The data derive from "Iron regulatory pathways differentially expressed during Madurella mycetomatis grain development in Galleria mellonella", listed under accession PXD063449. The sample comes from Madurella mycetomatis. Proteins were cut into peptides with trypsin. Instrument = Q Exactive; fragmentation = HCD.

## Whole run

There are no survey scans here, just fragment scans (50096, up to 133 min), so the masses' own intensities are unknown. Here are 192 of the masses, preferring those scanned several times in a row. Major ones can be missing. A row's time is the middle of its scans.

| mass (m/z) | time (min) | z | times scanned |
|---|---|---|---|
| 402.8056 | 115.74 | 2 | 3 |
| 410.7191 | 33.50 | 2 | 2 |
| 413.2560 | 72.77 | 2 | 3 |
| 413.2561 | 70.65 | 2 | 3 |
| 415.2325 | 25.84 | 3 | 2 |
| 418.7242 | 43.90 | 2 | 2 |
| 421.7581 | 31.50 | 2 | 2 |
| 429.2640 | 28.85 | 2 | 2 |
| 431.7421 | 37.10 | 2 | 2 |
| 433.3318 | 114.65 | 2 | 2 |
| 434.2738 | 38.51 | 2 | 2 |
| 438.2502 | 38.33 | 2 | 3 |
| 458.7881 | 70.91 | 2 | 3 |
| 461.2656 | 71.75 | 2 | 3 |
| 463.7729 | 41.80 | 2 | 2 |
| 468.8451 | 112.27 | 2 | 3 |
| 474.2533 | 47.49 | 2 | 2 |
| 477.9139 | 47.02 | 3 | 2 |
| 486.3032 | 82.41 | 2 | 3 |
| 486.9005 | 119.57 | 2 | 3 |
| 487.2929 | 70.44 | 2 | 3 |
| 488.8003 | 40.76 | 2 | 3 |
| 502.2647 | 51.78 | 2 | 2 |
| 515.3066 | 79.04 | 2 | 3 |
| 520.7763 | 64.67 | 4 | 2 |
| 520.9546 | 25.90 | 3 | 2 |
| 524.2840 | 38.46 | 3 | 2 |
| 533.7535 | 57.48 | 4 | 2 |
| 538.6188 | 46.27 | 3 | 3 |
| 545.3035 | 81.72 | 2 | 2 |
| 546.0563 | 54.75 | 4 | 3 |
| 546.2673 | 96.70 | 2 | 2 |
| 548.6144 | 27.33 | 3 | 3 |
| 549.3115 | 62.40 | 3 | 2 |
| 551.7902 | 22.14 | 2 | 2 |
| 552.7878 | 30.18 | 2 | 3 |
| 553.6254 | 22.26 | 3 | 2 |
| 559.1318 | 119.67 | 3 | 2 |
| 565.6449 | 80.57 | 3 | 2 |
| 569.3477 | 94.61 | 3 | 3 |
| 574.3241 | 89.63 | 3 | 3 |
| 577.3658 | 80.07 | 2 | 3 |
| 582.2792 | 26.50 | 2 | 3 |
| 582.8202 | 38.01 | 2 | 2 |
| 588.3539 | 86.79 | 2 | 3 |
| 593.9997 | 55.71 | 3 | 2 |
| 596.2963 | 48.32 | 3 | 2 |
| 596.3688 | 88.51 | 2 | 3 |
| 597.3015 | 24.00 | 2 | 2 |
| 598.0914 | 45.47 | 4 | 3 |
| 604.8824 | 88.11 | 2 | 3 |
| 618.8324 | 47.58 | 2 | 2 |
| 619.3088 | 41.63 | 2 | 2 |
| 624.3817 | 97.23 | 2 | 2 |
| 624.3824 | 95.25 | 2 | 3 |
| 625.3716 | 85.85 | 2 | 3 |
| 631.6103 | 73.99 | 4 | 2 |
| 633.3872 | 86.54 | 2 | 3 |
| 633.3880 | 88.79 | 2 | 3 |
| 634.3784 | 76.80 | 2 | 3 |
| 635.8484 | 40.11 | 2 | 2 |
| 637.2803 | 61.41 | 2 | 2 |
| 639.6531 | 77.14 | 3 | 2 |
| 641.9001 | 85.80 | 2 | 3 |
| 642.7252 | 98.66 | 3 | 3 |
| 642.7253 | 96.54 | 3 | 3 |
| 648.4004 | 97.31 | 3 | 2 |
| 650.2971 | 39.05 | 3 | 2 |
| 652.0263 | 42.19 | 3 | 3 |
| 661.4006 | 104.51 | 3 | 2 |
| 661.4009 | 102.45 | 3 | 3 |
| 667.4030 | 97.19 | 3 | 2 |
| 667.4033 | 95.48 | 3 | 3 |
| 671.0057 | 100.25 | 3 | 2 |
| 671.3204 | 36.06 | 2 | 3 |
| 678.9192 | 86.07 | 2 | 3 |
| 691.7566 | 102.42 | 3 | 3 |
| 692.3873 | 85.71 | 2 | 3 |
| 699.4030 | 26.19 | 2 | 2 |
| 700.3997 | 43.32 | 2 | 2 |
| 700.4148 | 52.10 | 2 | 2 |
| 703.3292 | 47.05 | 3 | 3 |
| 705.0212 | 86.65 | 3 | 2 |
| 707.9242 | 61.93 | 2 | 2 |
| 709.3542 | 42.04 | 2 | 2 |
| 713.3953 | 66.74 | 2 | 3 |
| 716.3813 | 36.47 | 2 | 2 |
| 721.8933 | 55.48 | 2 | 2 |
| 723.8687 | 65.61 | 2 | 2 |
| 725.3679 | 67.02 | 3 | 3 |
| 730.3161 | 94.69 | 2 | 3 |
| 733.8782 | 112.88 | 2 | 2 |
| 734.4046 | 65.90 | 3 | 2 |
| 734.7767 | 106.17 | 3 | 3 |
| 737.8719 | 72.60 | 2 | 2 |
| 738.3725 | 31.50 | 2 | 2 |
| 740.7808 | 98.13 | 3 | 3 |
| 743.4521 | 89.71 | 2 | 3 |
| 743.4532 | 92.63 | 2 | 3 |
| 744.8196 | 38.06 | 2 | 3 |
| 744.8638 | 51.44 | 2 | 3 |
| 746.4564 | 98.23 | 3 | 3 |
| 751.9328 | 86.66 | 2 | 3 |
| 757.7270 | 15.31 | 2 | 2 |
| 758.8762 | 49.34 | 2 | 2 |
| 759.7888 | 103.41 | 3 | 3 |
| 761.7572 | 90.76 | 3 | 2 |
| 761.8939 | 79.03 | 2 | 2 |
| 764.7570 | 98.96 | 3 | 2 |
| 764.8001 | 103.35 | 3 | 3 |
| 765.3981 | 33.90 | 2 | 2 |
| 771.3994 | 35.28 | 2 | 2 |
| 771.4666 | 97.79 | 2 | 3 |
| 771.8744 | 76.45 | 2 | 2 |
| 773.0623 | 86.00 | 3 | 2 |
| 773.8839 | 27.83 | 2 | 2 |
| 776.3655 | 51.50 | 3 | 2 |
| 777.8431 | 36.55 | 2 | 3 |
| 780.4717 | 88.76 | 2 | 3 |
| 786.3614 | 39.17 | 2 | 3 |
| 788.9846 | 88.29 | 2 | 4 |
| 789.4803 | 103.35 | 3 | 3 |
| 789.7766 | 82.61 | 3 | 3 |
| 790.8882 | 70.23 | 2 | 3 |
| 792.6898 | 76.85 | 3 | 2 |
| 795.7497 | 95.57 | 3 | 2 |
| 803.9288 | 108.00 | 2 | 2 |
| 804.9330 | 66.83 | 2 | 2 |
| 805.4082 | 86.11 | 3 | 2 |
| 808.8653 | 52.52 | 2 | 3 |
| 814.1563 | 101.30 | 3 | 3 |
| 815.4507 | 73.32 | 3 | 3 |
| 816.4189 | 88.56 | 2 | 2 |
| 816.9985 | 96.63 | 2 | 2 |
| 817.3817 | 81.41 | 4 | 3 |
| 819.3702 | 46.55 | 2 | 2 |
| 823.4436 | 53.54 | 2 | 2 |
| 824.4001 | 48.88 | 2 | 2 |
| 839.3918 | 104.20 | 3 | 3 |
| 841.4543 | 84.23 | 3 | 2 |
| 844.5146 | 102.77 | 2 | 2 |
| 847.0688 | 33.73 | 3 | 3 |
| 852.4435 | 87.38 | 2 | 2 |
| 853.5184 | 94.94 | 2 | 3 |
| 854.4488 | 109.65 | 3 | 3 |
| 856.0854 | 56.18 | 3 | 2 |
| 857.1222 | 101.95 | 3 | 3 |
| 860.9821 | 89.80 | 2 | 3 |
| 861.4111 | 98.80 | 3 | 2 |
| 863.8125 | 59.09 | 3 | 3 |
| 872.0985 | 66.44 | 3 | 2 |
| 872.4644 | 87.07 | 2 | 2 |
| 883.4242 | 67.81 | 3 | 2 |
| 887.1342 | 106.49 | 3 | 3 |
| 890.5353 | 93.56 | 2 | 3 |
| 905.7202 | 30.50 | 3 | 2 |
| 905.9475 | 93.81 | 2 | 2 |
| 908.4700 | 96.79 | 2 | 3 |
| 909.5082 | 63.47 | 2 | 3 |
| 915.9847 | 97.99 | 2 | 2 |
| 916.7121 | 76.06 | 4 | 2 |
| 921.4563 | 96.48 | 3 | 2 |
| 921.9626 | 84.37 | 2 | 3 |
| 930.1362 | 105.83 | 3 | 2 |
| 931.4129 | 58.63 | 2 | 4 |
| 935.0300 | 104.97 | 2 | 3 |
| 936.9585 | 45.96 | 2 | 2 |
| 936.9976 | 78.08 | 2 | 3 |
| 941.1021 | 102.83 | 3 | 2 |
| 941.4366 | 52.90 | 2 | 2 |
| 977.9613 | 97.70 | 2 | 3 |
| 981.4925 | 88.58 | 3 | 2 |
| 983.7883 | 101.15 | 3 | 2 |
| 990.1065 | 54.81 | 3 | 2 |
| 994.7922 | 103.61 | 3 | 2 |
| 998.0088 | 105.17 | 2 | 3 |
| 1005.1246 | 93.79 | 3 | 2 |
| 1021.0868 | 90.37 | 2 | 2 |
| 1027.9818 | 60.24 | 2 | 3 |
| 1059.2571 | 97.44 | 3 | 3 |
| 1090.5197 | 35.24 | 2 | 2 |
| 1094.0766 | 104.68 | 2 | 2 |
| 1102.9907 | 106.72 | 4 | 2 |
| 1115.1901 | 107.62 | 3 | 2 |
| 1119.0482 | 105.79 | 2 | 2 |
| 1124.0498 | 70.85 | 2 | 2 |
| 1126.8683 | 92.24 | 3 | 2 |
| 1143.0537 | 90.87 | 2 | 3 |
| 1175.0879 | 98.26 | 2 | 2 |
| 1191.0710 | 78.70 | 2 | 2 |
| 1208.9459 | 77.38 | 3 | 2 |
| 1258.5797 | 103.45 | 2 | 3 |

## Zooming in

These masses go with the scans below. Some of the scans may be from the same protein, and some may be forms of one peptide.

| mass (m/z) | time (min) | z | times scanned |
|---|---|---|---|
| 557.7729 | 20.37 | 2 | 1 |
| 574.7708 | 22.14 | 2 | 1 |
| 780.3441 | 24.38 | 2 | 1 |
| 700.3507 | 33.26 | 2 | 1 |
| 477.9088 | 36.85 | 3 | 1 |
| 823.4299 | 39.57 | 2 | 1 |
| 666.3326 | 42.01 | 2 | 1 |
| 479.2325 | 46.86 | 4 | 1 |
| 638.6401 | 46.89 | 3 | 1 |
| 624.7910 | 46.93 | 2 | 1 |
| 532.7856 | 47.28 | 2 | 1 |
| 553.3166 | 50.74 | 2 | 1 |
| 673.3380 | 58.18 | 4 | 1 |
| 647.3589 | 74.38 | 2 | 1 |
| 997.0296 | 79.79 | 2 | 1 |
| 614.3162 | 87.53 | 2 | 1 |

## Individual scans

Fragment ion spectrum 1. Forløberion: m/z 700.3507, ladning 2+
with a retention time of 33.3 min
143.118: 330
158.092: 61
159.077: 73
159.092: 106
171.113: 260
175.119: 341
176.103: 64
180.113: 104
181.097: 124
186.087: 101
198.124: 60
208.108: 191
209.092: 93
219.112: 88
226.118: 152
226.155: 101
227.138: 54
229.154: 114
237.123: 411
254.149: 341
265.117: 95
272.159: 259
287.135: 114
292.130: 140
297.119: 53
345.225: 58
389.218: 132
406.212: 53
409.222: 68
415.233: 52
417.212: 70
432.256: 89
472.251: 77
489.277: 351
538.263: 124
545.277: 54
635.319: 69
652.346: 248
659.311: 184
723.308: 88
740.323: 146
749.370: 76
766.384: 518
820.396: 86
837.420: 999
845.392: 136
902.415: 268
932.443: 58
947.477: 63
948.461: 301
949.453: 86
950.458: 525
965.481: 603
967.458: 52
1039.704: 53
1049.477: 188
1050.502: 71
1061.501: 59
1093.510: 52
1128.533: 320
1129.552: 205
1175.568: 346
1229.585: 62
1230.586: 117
First choice: GLTYQANYGSGLR
Estimated confidence: secure, 99%
Peak annotations:
y8	837.420
y9	965.481
y7	766.384
internal TY-CO	237.123
y5	489.277
b3-H2O	254.149
y1	175.119
a2	143.118
y10	1128.533
y9-NH3	948.461
b2	171.113
b3	272.159
y6	652.346
internal YQ	292.130
internal AN	186.087
internal TY	265.117
y4	432.256
y8-NH3	820.396
y5-NH3	472.251
b4-H2O	417.212
y6-NH3	635.319
y9-H2O	947.477
y11	1229.585
y1-NH3	158.092
y3	345.225
b5-H2O	545.277
y4-NH3	415.233

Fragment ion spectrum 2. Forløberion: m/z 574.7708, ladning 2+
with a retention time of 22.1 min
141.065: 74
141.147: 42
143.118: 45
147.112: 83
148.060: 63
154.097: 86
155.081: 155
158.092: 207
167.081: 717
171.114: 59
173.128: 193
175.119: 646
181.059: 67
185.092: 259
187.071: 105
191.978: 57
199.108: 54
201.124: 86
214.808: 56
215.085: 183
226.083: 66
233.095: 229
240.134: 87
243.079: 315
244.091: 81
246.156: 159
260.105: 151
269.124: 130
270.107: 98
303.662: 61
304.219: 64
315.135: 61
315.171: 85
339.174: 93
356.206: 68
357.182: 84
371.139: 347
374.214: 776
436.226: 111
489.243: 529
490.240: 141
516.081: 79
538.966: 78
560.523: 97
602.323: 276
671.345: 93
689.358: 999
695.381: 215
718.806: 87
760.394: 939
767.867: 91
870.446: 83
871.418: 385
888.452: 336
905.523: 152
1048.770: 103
First choice: EMQASLDQAR
Estimated confidence: secure, 99%
Peak annotations:
y6	689.358
y7	760.394
y3	374.214
y1	175.119
y4	489.243
y8-NH3	871.418
b3-H2O	371.139
y8	888.452
b2-H2O	243.079
y5	602.323
a2	233.095
y1-NH3	158.092
internal SL-CO	173.128
y2	246.156
internal MQ	260.105
y6-H2O	671.345
internal SL	201.124
y8-H2O	870.446
internal DQ	244.091
y3-H2O	356.206

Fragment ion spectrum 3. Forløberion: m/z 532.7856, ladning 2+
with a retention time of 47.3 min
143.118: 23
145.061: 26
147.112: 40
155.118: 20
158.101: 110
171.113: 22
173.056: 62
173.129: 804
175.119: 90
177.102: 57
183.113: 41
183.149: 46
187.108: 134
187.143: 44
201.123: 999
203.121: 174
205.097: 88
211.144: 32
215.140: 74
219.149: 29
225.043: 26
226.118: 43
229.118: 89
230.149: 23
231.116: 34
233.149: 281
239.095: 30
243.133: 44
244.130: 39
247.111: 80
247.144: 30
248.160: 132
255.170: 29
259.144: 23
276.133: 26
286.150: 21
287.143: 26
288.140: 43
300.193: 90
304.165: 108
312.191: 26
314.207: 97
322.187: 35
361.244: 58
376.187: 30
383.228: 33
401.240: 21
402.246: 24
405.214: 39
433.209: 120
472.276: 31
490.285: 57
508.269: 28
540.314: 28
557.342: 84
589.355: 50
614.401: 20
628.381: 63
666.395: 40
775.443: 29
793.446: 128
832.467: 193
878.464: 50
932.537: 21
First choice: DGVGFVEITK
Estimated confidence: probable, 90%
Peak annotations:
y2	248.160
y7	793.446
b2	173.056
y3	361.244
y4	490.285
y5	589.355
y1	147.112
a3	244.130
y4-H2O	472.276
a2	145.061
y2-H2O	230.149

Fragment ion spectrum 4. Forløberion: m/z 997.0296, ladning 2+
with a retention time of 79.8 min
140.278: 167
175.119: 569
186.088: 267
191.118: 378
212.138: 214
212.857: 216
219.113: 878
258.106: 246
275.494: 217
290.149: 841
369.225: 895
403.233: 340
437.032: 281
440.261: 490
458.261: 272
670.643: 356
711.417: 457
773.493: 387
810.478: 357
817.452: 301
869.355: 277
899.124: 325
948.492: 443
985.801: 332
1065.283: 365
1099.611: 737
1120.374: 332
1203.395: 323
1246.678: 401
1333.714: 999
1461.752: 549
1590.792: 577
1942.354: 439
First choice: AFALEQSFTSTVASLAPPR
Estimated confidence: probable, 90%
Peak annotations:
y13	1333.714
y3	369.225
b2	219.113
b3	290.149
y11	1099.611
y1	175.119
y4	440.261
y7	711.417
y12	1246.678
a2	191.118
y8	810.478
b4	403.233

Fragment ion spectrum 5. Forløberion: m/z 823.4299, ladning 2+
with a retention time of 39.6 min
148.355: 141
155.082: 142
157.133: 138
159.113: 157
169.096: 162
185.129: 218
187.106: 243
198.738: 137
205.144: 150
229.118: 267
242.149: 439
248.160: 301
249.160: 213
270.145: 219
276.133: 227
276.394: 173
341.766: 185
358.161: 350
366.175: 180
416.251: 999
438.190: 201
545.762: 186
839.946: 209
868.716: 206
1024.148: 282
First choice: ALGAFQNQATIDPATK
Estimated confidence: probable, 90%
Peak annotations:
y4	416.251
b3	242.149
y2	248.160
internal GAF	276.133
internal PAT	270.145
b2	185.129
a2	157.133

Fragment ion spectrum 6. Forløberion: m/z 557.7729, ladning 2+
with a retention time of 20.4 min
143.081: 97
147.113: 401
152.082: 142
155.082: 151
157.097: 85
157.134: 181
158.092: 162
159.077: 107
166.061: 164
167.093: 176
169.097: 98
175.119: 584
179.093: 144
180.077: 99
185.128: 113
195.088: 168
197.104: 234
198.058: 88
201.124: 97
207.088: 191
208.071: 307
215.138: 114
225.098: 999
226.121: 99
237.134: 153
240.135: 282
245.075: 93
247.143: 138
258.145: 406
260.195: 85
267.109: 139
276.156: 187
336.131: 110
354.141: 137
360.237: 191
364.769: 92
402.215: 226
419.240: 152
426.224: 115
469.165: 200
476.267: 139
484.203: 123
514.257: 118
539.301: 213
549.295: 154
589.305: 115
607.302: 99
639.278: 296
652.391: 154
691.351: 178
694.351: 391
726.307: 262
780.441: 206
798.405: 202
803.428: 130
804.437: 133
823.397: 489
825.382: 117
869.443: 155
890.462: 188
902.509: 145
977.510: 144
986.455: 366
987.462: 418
First choice: SHEDLGSIEK
Estimated confidence: secure, 99%
Peak annotations:
b2	225.098
y2-H2O	258.145
y1	147.113
b6	639.278
b7	726.307
a2	197.104
b4	469.165
b2-H2O	207.088
y2	276.156
y4	476.267
b3	354.141
y9²⁺	514.257
b3-H2O	336.131

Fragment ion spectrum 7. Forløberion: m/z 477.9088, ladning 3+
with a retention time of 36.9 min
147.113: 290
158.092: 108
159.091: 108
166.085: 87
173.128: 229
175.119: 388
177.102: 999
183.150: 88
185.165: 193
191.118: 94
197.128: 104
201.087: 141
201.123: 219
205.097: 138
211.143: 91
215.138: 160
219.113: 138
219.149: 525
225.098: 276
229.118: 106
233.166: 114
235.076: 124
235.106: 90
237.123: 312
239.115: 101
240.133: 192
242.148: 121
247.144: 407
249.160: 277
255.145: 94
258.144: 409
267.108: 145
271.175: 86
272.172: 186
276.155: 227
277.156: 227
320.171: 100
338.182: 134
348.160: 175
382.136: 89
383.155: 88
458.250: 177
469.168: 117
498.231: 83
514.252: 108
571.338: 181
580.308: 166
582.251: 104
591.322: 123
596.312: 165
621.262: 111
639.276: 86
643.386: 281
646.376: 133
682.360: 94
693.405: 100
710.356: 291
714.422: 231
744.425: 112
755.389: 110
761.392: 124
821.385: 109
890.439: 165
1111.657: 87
Relative to scan 6, this peptide measures about 317.17 Da heavier. The peaks in common include that scan's y1, y2 and y9²⁺.
First choice: GFLSHEDLGSIEK
Estimated confidence: secure, 99%
Peak annotations:
a2	177.102
y2-H2O	258.144
y1	147.113
y2	276.155
y8	890.439
b2	205.097
internal LSH	338.182
y6	646.376
internal SHED	469.168
y9²⁺	514.252
internal LSH-H2O	320.171
internal HED	382.136

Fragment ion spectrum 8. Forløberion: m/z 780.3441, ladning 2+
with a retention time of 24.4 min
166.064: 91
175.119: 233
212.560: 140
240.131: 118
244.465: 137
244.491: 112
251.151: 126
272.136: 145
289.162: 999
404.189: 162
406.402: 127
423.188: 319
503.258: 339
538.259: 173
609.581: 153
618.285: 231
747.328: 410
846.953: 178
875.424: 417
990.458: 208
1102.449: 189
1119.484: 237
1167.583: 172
First choice: (-17.03)-QDLTEDKEDVDNR
Estimated confidence: secure, 99%
Peak annotations:
y2	289.162
y7	875.424
y6	747.328
y4	503.258
b4-H2O	423.188
y9	1119.484
y1	175.119
y5	618.285
y8	990.458
y3	404.189
y2-NH3	272.136

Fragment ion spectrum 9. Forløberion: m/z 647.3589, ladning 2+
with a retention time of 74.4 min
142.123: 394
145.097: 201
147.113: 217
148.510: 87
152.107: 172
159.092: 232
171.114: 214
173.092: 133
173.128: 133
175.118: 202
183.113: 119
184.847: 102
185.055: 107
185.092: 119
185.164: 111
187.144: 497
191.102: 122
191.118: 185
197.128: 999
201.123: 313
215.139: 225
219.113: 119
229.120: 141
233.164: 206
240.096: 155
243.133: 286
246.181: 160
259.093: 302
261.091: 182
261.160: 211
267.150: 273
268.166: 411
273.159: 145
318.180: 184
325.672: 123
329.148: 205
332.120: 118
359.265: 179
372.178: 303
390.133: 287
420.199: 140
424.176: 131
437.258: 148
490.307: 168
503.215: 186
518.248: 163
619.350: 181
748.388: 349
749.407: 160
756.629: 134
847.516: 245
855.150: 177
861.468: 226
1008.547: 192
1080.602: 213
First choice: LTAFLEEMLVK
Estimated confidence: secure, 99%
Peak annotations:
b2-H2O	197.128
a2	187.144
b3-H2O	268.166
y6	748.388
internal LEE	372.178
internal EEM	390.133
y7	861.468
b2	215.139
y1	147.113
y8	1008.547
internal LEEM	503.215
y5	619.350
y3	359.265
y4	490.307
y2	246.181

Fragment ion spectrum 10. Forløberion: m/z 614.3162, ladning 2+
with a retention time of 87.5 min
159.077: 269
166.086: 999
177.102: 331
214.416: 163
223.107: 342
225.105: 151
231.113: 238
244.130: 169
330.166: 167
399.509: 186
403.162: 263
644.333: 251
First choice: DKDLTALFTGF
Estimated confidence: favoured, 80%
Peak annotations:
y1	166.086
y2	223.107
internal TG	159.077
b6	644.333
b2	244.130
internal DLT	330.166

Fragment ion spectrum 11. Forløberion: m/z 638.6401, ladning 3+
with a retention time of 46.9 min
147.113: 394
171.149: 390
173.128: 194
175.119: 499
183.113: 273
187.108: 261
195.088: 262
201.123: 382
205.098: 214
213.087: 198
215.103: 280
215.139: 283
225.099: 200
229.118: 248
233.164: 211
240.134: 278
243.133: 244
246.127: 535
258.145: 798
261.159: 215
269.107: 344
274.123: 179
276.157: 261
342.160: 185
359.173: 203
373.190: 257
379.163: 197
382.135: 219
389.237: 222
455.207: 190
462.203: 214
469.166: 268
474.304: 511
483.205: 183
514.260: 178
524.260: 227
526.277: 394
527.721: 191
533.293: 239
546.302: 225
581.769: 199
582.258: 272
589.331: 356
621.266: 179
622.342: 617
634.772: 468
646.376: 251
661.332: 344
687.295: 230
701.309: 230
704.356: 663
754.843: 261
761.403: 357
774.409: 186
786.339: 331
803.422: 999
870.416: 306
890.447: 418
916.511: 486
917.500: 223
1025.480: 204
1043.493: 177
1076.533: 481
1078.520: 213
Relative to scan 7, the neutral mass is about 482.19 Da heavier. Shared peaks include that scan's y1, y2, y6, y8 and y9²⁺. Shifted by that mass: that scan's b2 to 687.295 (b6 here).
First choice: VDMHGFLSHEDLGSIEK
Estimated confidence: secure, 99%
Peak annotations:
y2-H2O	258.145
b11²⁺	634.772
y8	890.447
y1	147.113
y7	761.403
b2	215.103
internal SHED	469.166
y2	276.157
a2	187.108
y6	646.376
y5	533.293
b6	687.295
y3	389.237
internal HED	382.135
a4	455.207
b4	483.205
y9²⁺	514.260

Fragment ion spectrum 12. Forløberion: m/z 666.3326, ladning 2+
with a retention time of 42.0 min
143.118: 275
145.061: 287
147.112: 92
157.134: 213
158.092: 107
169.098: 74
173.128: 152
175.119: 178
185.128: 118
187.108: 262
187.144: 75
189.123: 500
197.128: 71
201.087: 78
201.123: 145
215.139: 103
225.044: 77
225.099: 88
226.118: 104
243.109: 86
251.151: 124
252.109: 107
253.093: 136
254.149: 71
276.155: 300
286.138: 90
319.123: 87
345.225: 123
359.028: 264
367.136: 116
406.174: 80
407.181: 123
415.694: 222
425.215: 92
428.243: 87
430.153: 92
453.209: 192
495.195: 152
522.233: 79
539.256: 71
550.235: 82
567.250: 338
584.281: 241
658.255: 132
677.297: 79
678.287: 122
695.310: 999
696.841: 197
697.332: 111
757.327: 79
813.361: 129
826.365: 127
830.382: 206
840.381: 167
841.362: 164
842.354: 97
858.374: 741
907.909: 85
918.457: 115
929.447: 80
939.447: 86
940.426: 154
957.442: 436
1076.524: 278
First choice: SIDHNQYVVSGL
Estimated confidence: secure, 99%
Peak annotations:
b6	695.310
b7	858.374
y2	189.123
b8	957.442
b5	567.250
y3	276.155
internal SG	145.061
internal VS	187.108
a7	830.382
b4	453.209
a2	173.128
internal DHNQ	495.195
b2	201.123
internal DH	253.093
b6-NH3	678.287
internal DHN	367.136
internal HN	252.109
a4	425.215
internal DH-CO	225.099
internal NQ	243.109
a8	929.447
internal NQY	406.174
b6-H2O	677.297
internal VS-H2O	169.098
a5	539.256

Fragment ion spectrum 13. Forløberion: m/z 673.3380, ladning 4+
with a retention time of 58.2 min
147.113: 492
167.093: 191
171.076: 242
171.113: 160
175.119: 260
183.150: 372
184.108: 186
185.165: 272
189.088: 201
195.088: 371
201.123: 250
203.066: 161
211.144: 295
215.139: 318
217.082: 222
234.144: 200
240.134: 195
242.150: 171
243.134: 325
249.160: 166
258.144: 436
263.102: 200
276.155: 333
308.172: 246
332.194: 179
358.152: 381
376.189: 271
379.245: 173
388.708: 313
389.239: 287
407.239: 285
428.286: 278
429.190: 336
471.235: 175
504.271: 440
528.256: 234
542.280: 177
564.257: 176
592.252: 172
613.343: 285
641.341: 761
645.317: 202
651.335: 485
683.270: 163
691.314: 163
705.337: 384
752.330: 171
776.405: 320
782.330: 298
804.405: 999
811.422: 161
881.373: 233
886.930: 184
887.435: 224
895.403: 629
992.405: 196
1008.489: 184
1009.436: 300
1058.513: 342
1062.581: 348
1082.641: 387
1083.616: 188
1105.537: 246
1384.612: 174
First choice: VIGHYAYIGAESDNHGLQIFDLEK selected as M+1
Estimated confidence: probable, 90%
Peak annotations:
b7	804.405
b6	641.341
y1	147.113
y5	651.335
y4	504.271
y2-H2O	258.144
internal GHY	358.152
y9	1062.581
internal GHYA	429.190
y2	276.155
a7	776.405
y3	389.239
a6	613.343
b4	407.239
a2	185.165
internal IFD	376.189
internal IGH	308.172
y16²⁺ isotope	887.435
y16²⁺	886.930
internal IGHY	471.235
a4	379.245
internal IGA	242.150

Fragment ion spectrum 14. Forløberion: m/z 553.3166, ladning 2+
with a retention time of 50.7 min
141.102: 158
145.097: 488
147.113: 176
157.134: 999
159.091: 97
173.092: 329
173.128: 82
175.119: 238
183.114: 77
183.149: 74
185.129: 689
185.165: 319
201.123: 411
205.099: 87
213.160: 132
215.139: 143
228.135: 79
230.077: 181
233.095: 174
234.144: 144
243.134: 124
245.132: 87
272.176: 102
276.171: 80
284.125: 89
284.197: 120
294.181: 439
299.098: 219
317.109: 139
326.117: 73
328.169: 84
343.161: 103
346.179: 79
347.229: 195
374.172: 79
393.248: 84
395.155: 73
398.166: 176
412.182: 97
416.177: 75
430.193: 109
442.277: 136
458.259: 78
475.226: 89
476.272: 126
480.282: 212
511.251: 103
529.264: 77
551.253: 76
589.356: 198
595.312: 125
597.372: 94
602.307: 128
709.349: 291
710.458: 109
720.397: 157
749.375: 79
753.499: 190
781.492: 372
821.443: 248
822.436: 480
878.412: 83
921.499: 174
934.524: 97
First choice: ALVLNDSVFK
Estimated confidence: secure, 99%
Peak annotations:
a2	157.134
b2	185.129
y7	822.436
y2	294.181
y6	709.349
internal NDS-H2O	299.098
y4	480.282
y1	147.113
y8	921.499
internal NDS	317.109
y5	595.312
b3	284.197
internal LNDS	430.193
internal LND	343.161
y3	393.248
y2-H2O	276.171
internal NDSV	416.177

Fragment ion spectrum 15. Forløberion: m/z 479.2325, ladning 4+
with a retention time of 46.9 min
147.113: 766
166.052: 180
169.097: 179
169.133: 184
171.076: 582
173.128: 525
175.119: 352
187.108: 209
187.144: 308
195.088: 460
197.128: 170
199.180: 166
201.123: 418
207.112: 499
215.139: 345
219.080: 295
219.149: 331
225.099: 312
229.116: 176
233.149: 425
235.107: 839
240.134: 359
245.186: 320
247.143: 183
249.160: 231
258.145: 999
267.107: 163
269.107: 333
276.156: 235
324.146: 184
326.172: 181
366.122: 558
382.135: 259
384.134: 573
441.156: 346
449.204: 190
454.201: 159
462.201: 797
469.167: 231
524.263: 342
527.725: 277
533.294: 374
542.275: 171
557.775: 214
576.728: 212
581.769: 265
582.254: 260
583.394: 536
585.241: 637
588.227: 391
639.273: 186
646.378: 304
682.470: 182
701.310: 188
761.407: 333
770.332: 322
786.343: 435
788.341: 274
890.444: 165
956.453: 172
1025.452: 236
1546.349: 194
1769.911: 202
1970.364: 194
Same neutral mass as scan 11, at another charge and at about the same time. Shared peaks include that scan's y1, y2, y5, y6, y7 and y8.
First choice: VDMHGFLSHEDLGSIEK
Estimated confidence: probable, 90%
Peak annotations:
y2-H2O	258.145
y1	147.113
y5	533.294
y7	761.407
y6	646.378
y2	276.156
y10²⁺	557.775
a2	187.108
y8	890.444

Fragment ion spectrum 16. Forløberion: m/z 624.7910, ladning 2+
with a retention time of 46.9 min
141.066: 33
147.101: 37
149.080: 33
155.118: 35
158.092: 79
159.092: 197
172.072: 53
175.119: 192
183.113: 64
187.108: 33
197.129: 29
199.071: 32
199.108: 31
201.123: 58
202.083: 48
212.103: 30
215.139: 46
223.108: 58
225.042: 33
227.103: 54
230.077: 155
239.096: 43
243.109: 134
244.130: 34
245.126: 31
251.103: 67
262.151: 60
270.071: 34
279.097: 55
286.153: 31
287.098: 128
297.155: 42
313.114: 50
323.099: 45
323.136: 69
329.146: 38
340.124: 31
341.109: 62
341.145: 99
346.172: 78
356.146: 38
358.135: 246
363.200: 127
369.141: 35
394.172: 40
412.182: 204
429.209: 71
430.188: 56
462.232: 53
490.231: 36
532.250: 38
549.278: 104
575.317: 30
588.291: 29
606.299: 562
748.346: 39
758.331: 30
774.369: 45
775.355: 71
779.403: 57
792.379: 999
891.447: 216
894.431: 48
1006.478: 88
First choice: AGNDVWGWTSR
Estimated confidence: secure, 99%
Peak annotations:
y6	792.379
y5	606.299
b4	358.135
y7	891.447
W immonium	159.092
y1	175.119
internal ND	230.077
b3	243.109
internal GND	287.098
y3	363.200
y4	549.278
y8	1006.478
y1-NH3	158.092
y3-NH3	346.172
y6-NH3	775.355
b4-NH3	341.109
y2	262.151
internal WGW	430.188
internal GN	172.072
internal ND-CO	202.083
y6-H2O	774.369
internal NDV	329.146
y4-NH3	532.250
internal VW	286.153
b4-H2O	340.124
y2-NH3	245.126
y5-H2O	588.291
Likely co-fragmented peptide: AGNYEQALKDGFLATDR, 3+, precursor 623.64. Ions: y4 462.232, y5 575.317, y7 779.403, y8 894.431

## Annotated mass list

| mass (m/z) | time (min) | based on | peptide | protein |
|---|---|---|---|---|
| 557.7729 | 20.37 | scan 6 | SHEDLGSIEK | Uncharacterized protein (A0A175WA78) |
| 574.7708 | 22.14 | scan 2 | EMQASLDQAR | Polyadenylate-binding protein 2 (A0A175VV12) |
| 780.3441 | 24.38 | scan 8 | (-17.03)-QDLTEDKEDVDNR | Polyadenylate-binding protein 2 (A0A175VV12) |
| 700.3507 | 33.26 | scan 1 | GLTYQANYGSGLR | Uncharacterized protein (A0A175WA78) |
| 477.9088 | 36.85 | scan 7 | GFLSHEDLGSIEK | Uncharacterized protein (A0A175WA78) |
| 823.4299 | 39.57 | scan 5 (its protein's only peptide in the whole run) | ALGAFQNQATIDPATK | Versicolorin B synthase (A0A175W9R0) (rests on one peptide) |
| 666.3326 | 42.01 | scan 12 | SIDHNQYVVSGL | Uncharacterized protein (A0A175WA78) |
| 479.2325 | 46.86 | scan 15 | VDMHGFLSHEDLGSIEK | Uncharacterized protein (A0A175WA78) |
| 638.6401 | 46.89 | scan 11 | VDMHGFLSHEDLGSIEK | Uncharacterized protein (A0A175WA78) |
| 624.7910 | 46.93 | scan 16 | AGNDVWGWTSR | Uncharacterized protein (A0A175WA78) |
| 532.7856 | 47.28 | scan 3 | DGVGFVEITK | Uncharacterized protein (A0A175WA78) |
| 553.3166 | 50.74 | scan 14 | ALVLNDSVFK | Polyadenylate-binding protein 2 (A0A175VV12) |
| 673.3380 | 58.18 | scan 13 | VIGHYAYIGAESDNHGLQIFDLEK selected as M+1 | Uncharacterized protein (A0A175WA78) |
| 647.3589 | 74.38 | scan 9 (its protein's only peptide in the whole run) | LTAFLEEMLVK | BNA5 (rests on one peptide) |
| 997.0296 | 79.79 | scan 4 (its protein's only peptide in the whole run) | AFALEQSFTSTVASLAPPR | MICOS complex subunit (A0A175VWI1) (rests on one peptide) |
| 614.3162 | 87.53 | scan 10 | DKDLTALFTGF (uncertain) | Uncharacterized protein (A0A175WA78), if the peptide is right |

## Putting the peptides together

- Scans 1, 3, 6, 7, 11, 12, 13, 15 and 16: 8 peptides of Uncharacterized protein (MMYC01_203281, A0A175WA78). These scans cover residues 76-103, 115-124, 148-171 and 372-394 of its 467 residues. Scan 10 may belong here too.
- Scans 2, 8 and 14: 3 peptides of Polyadenylate-binding protein 2 (MMYC01_201480, A0A175VV12). These scans cover residues 48-70 and 127-136 of its 197 residues.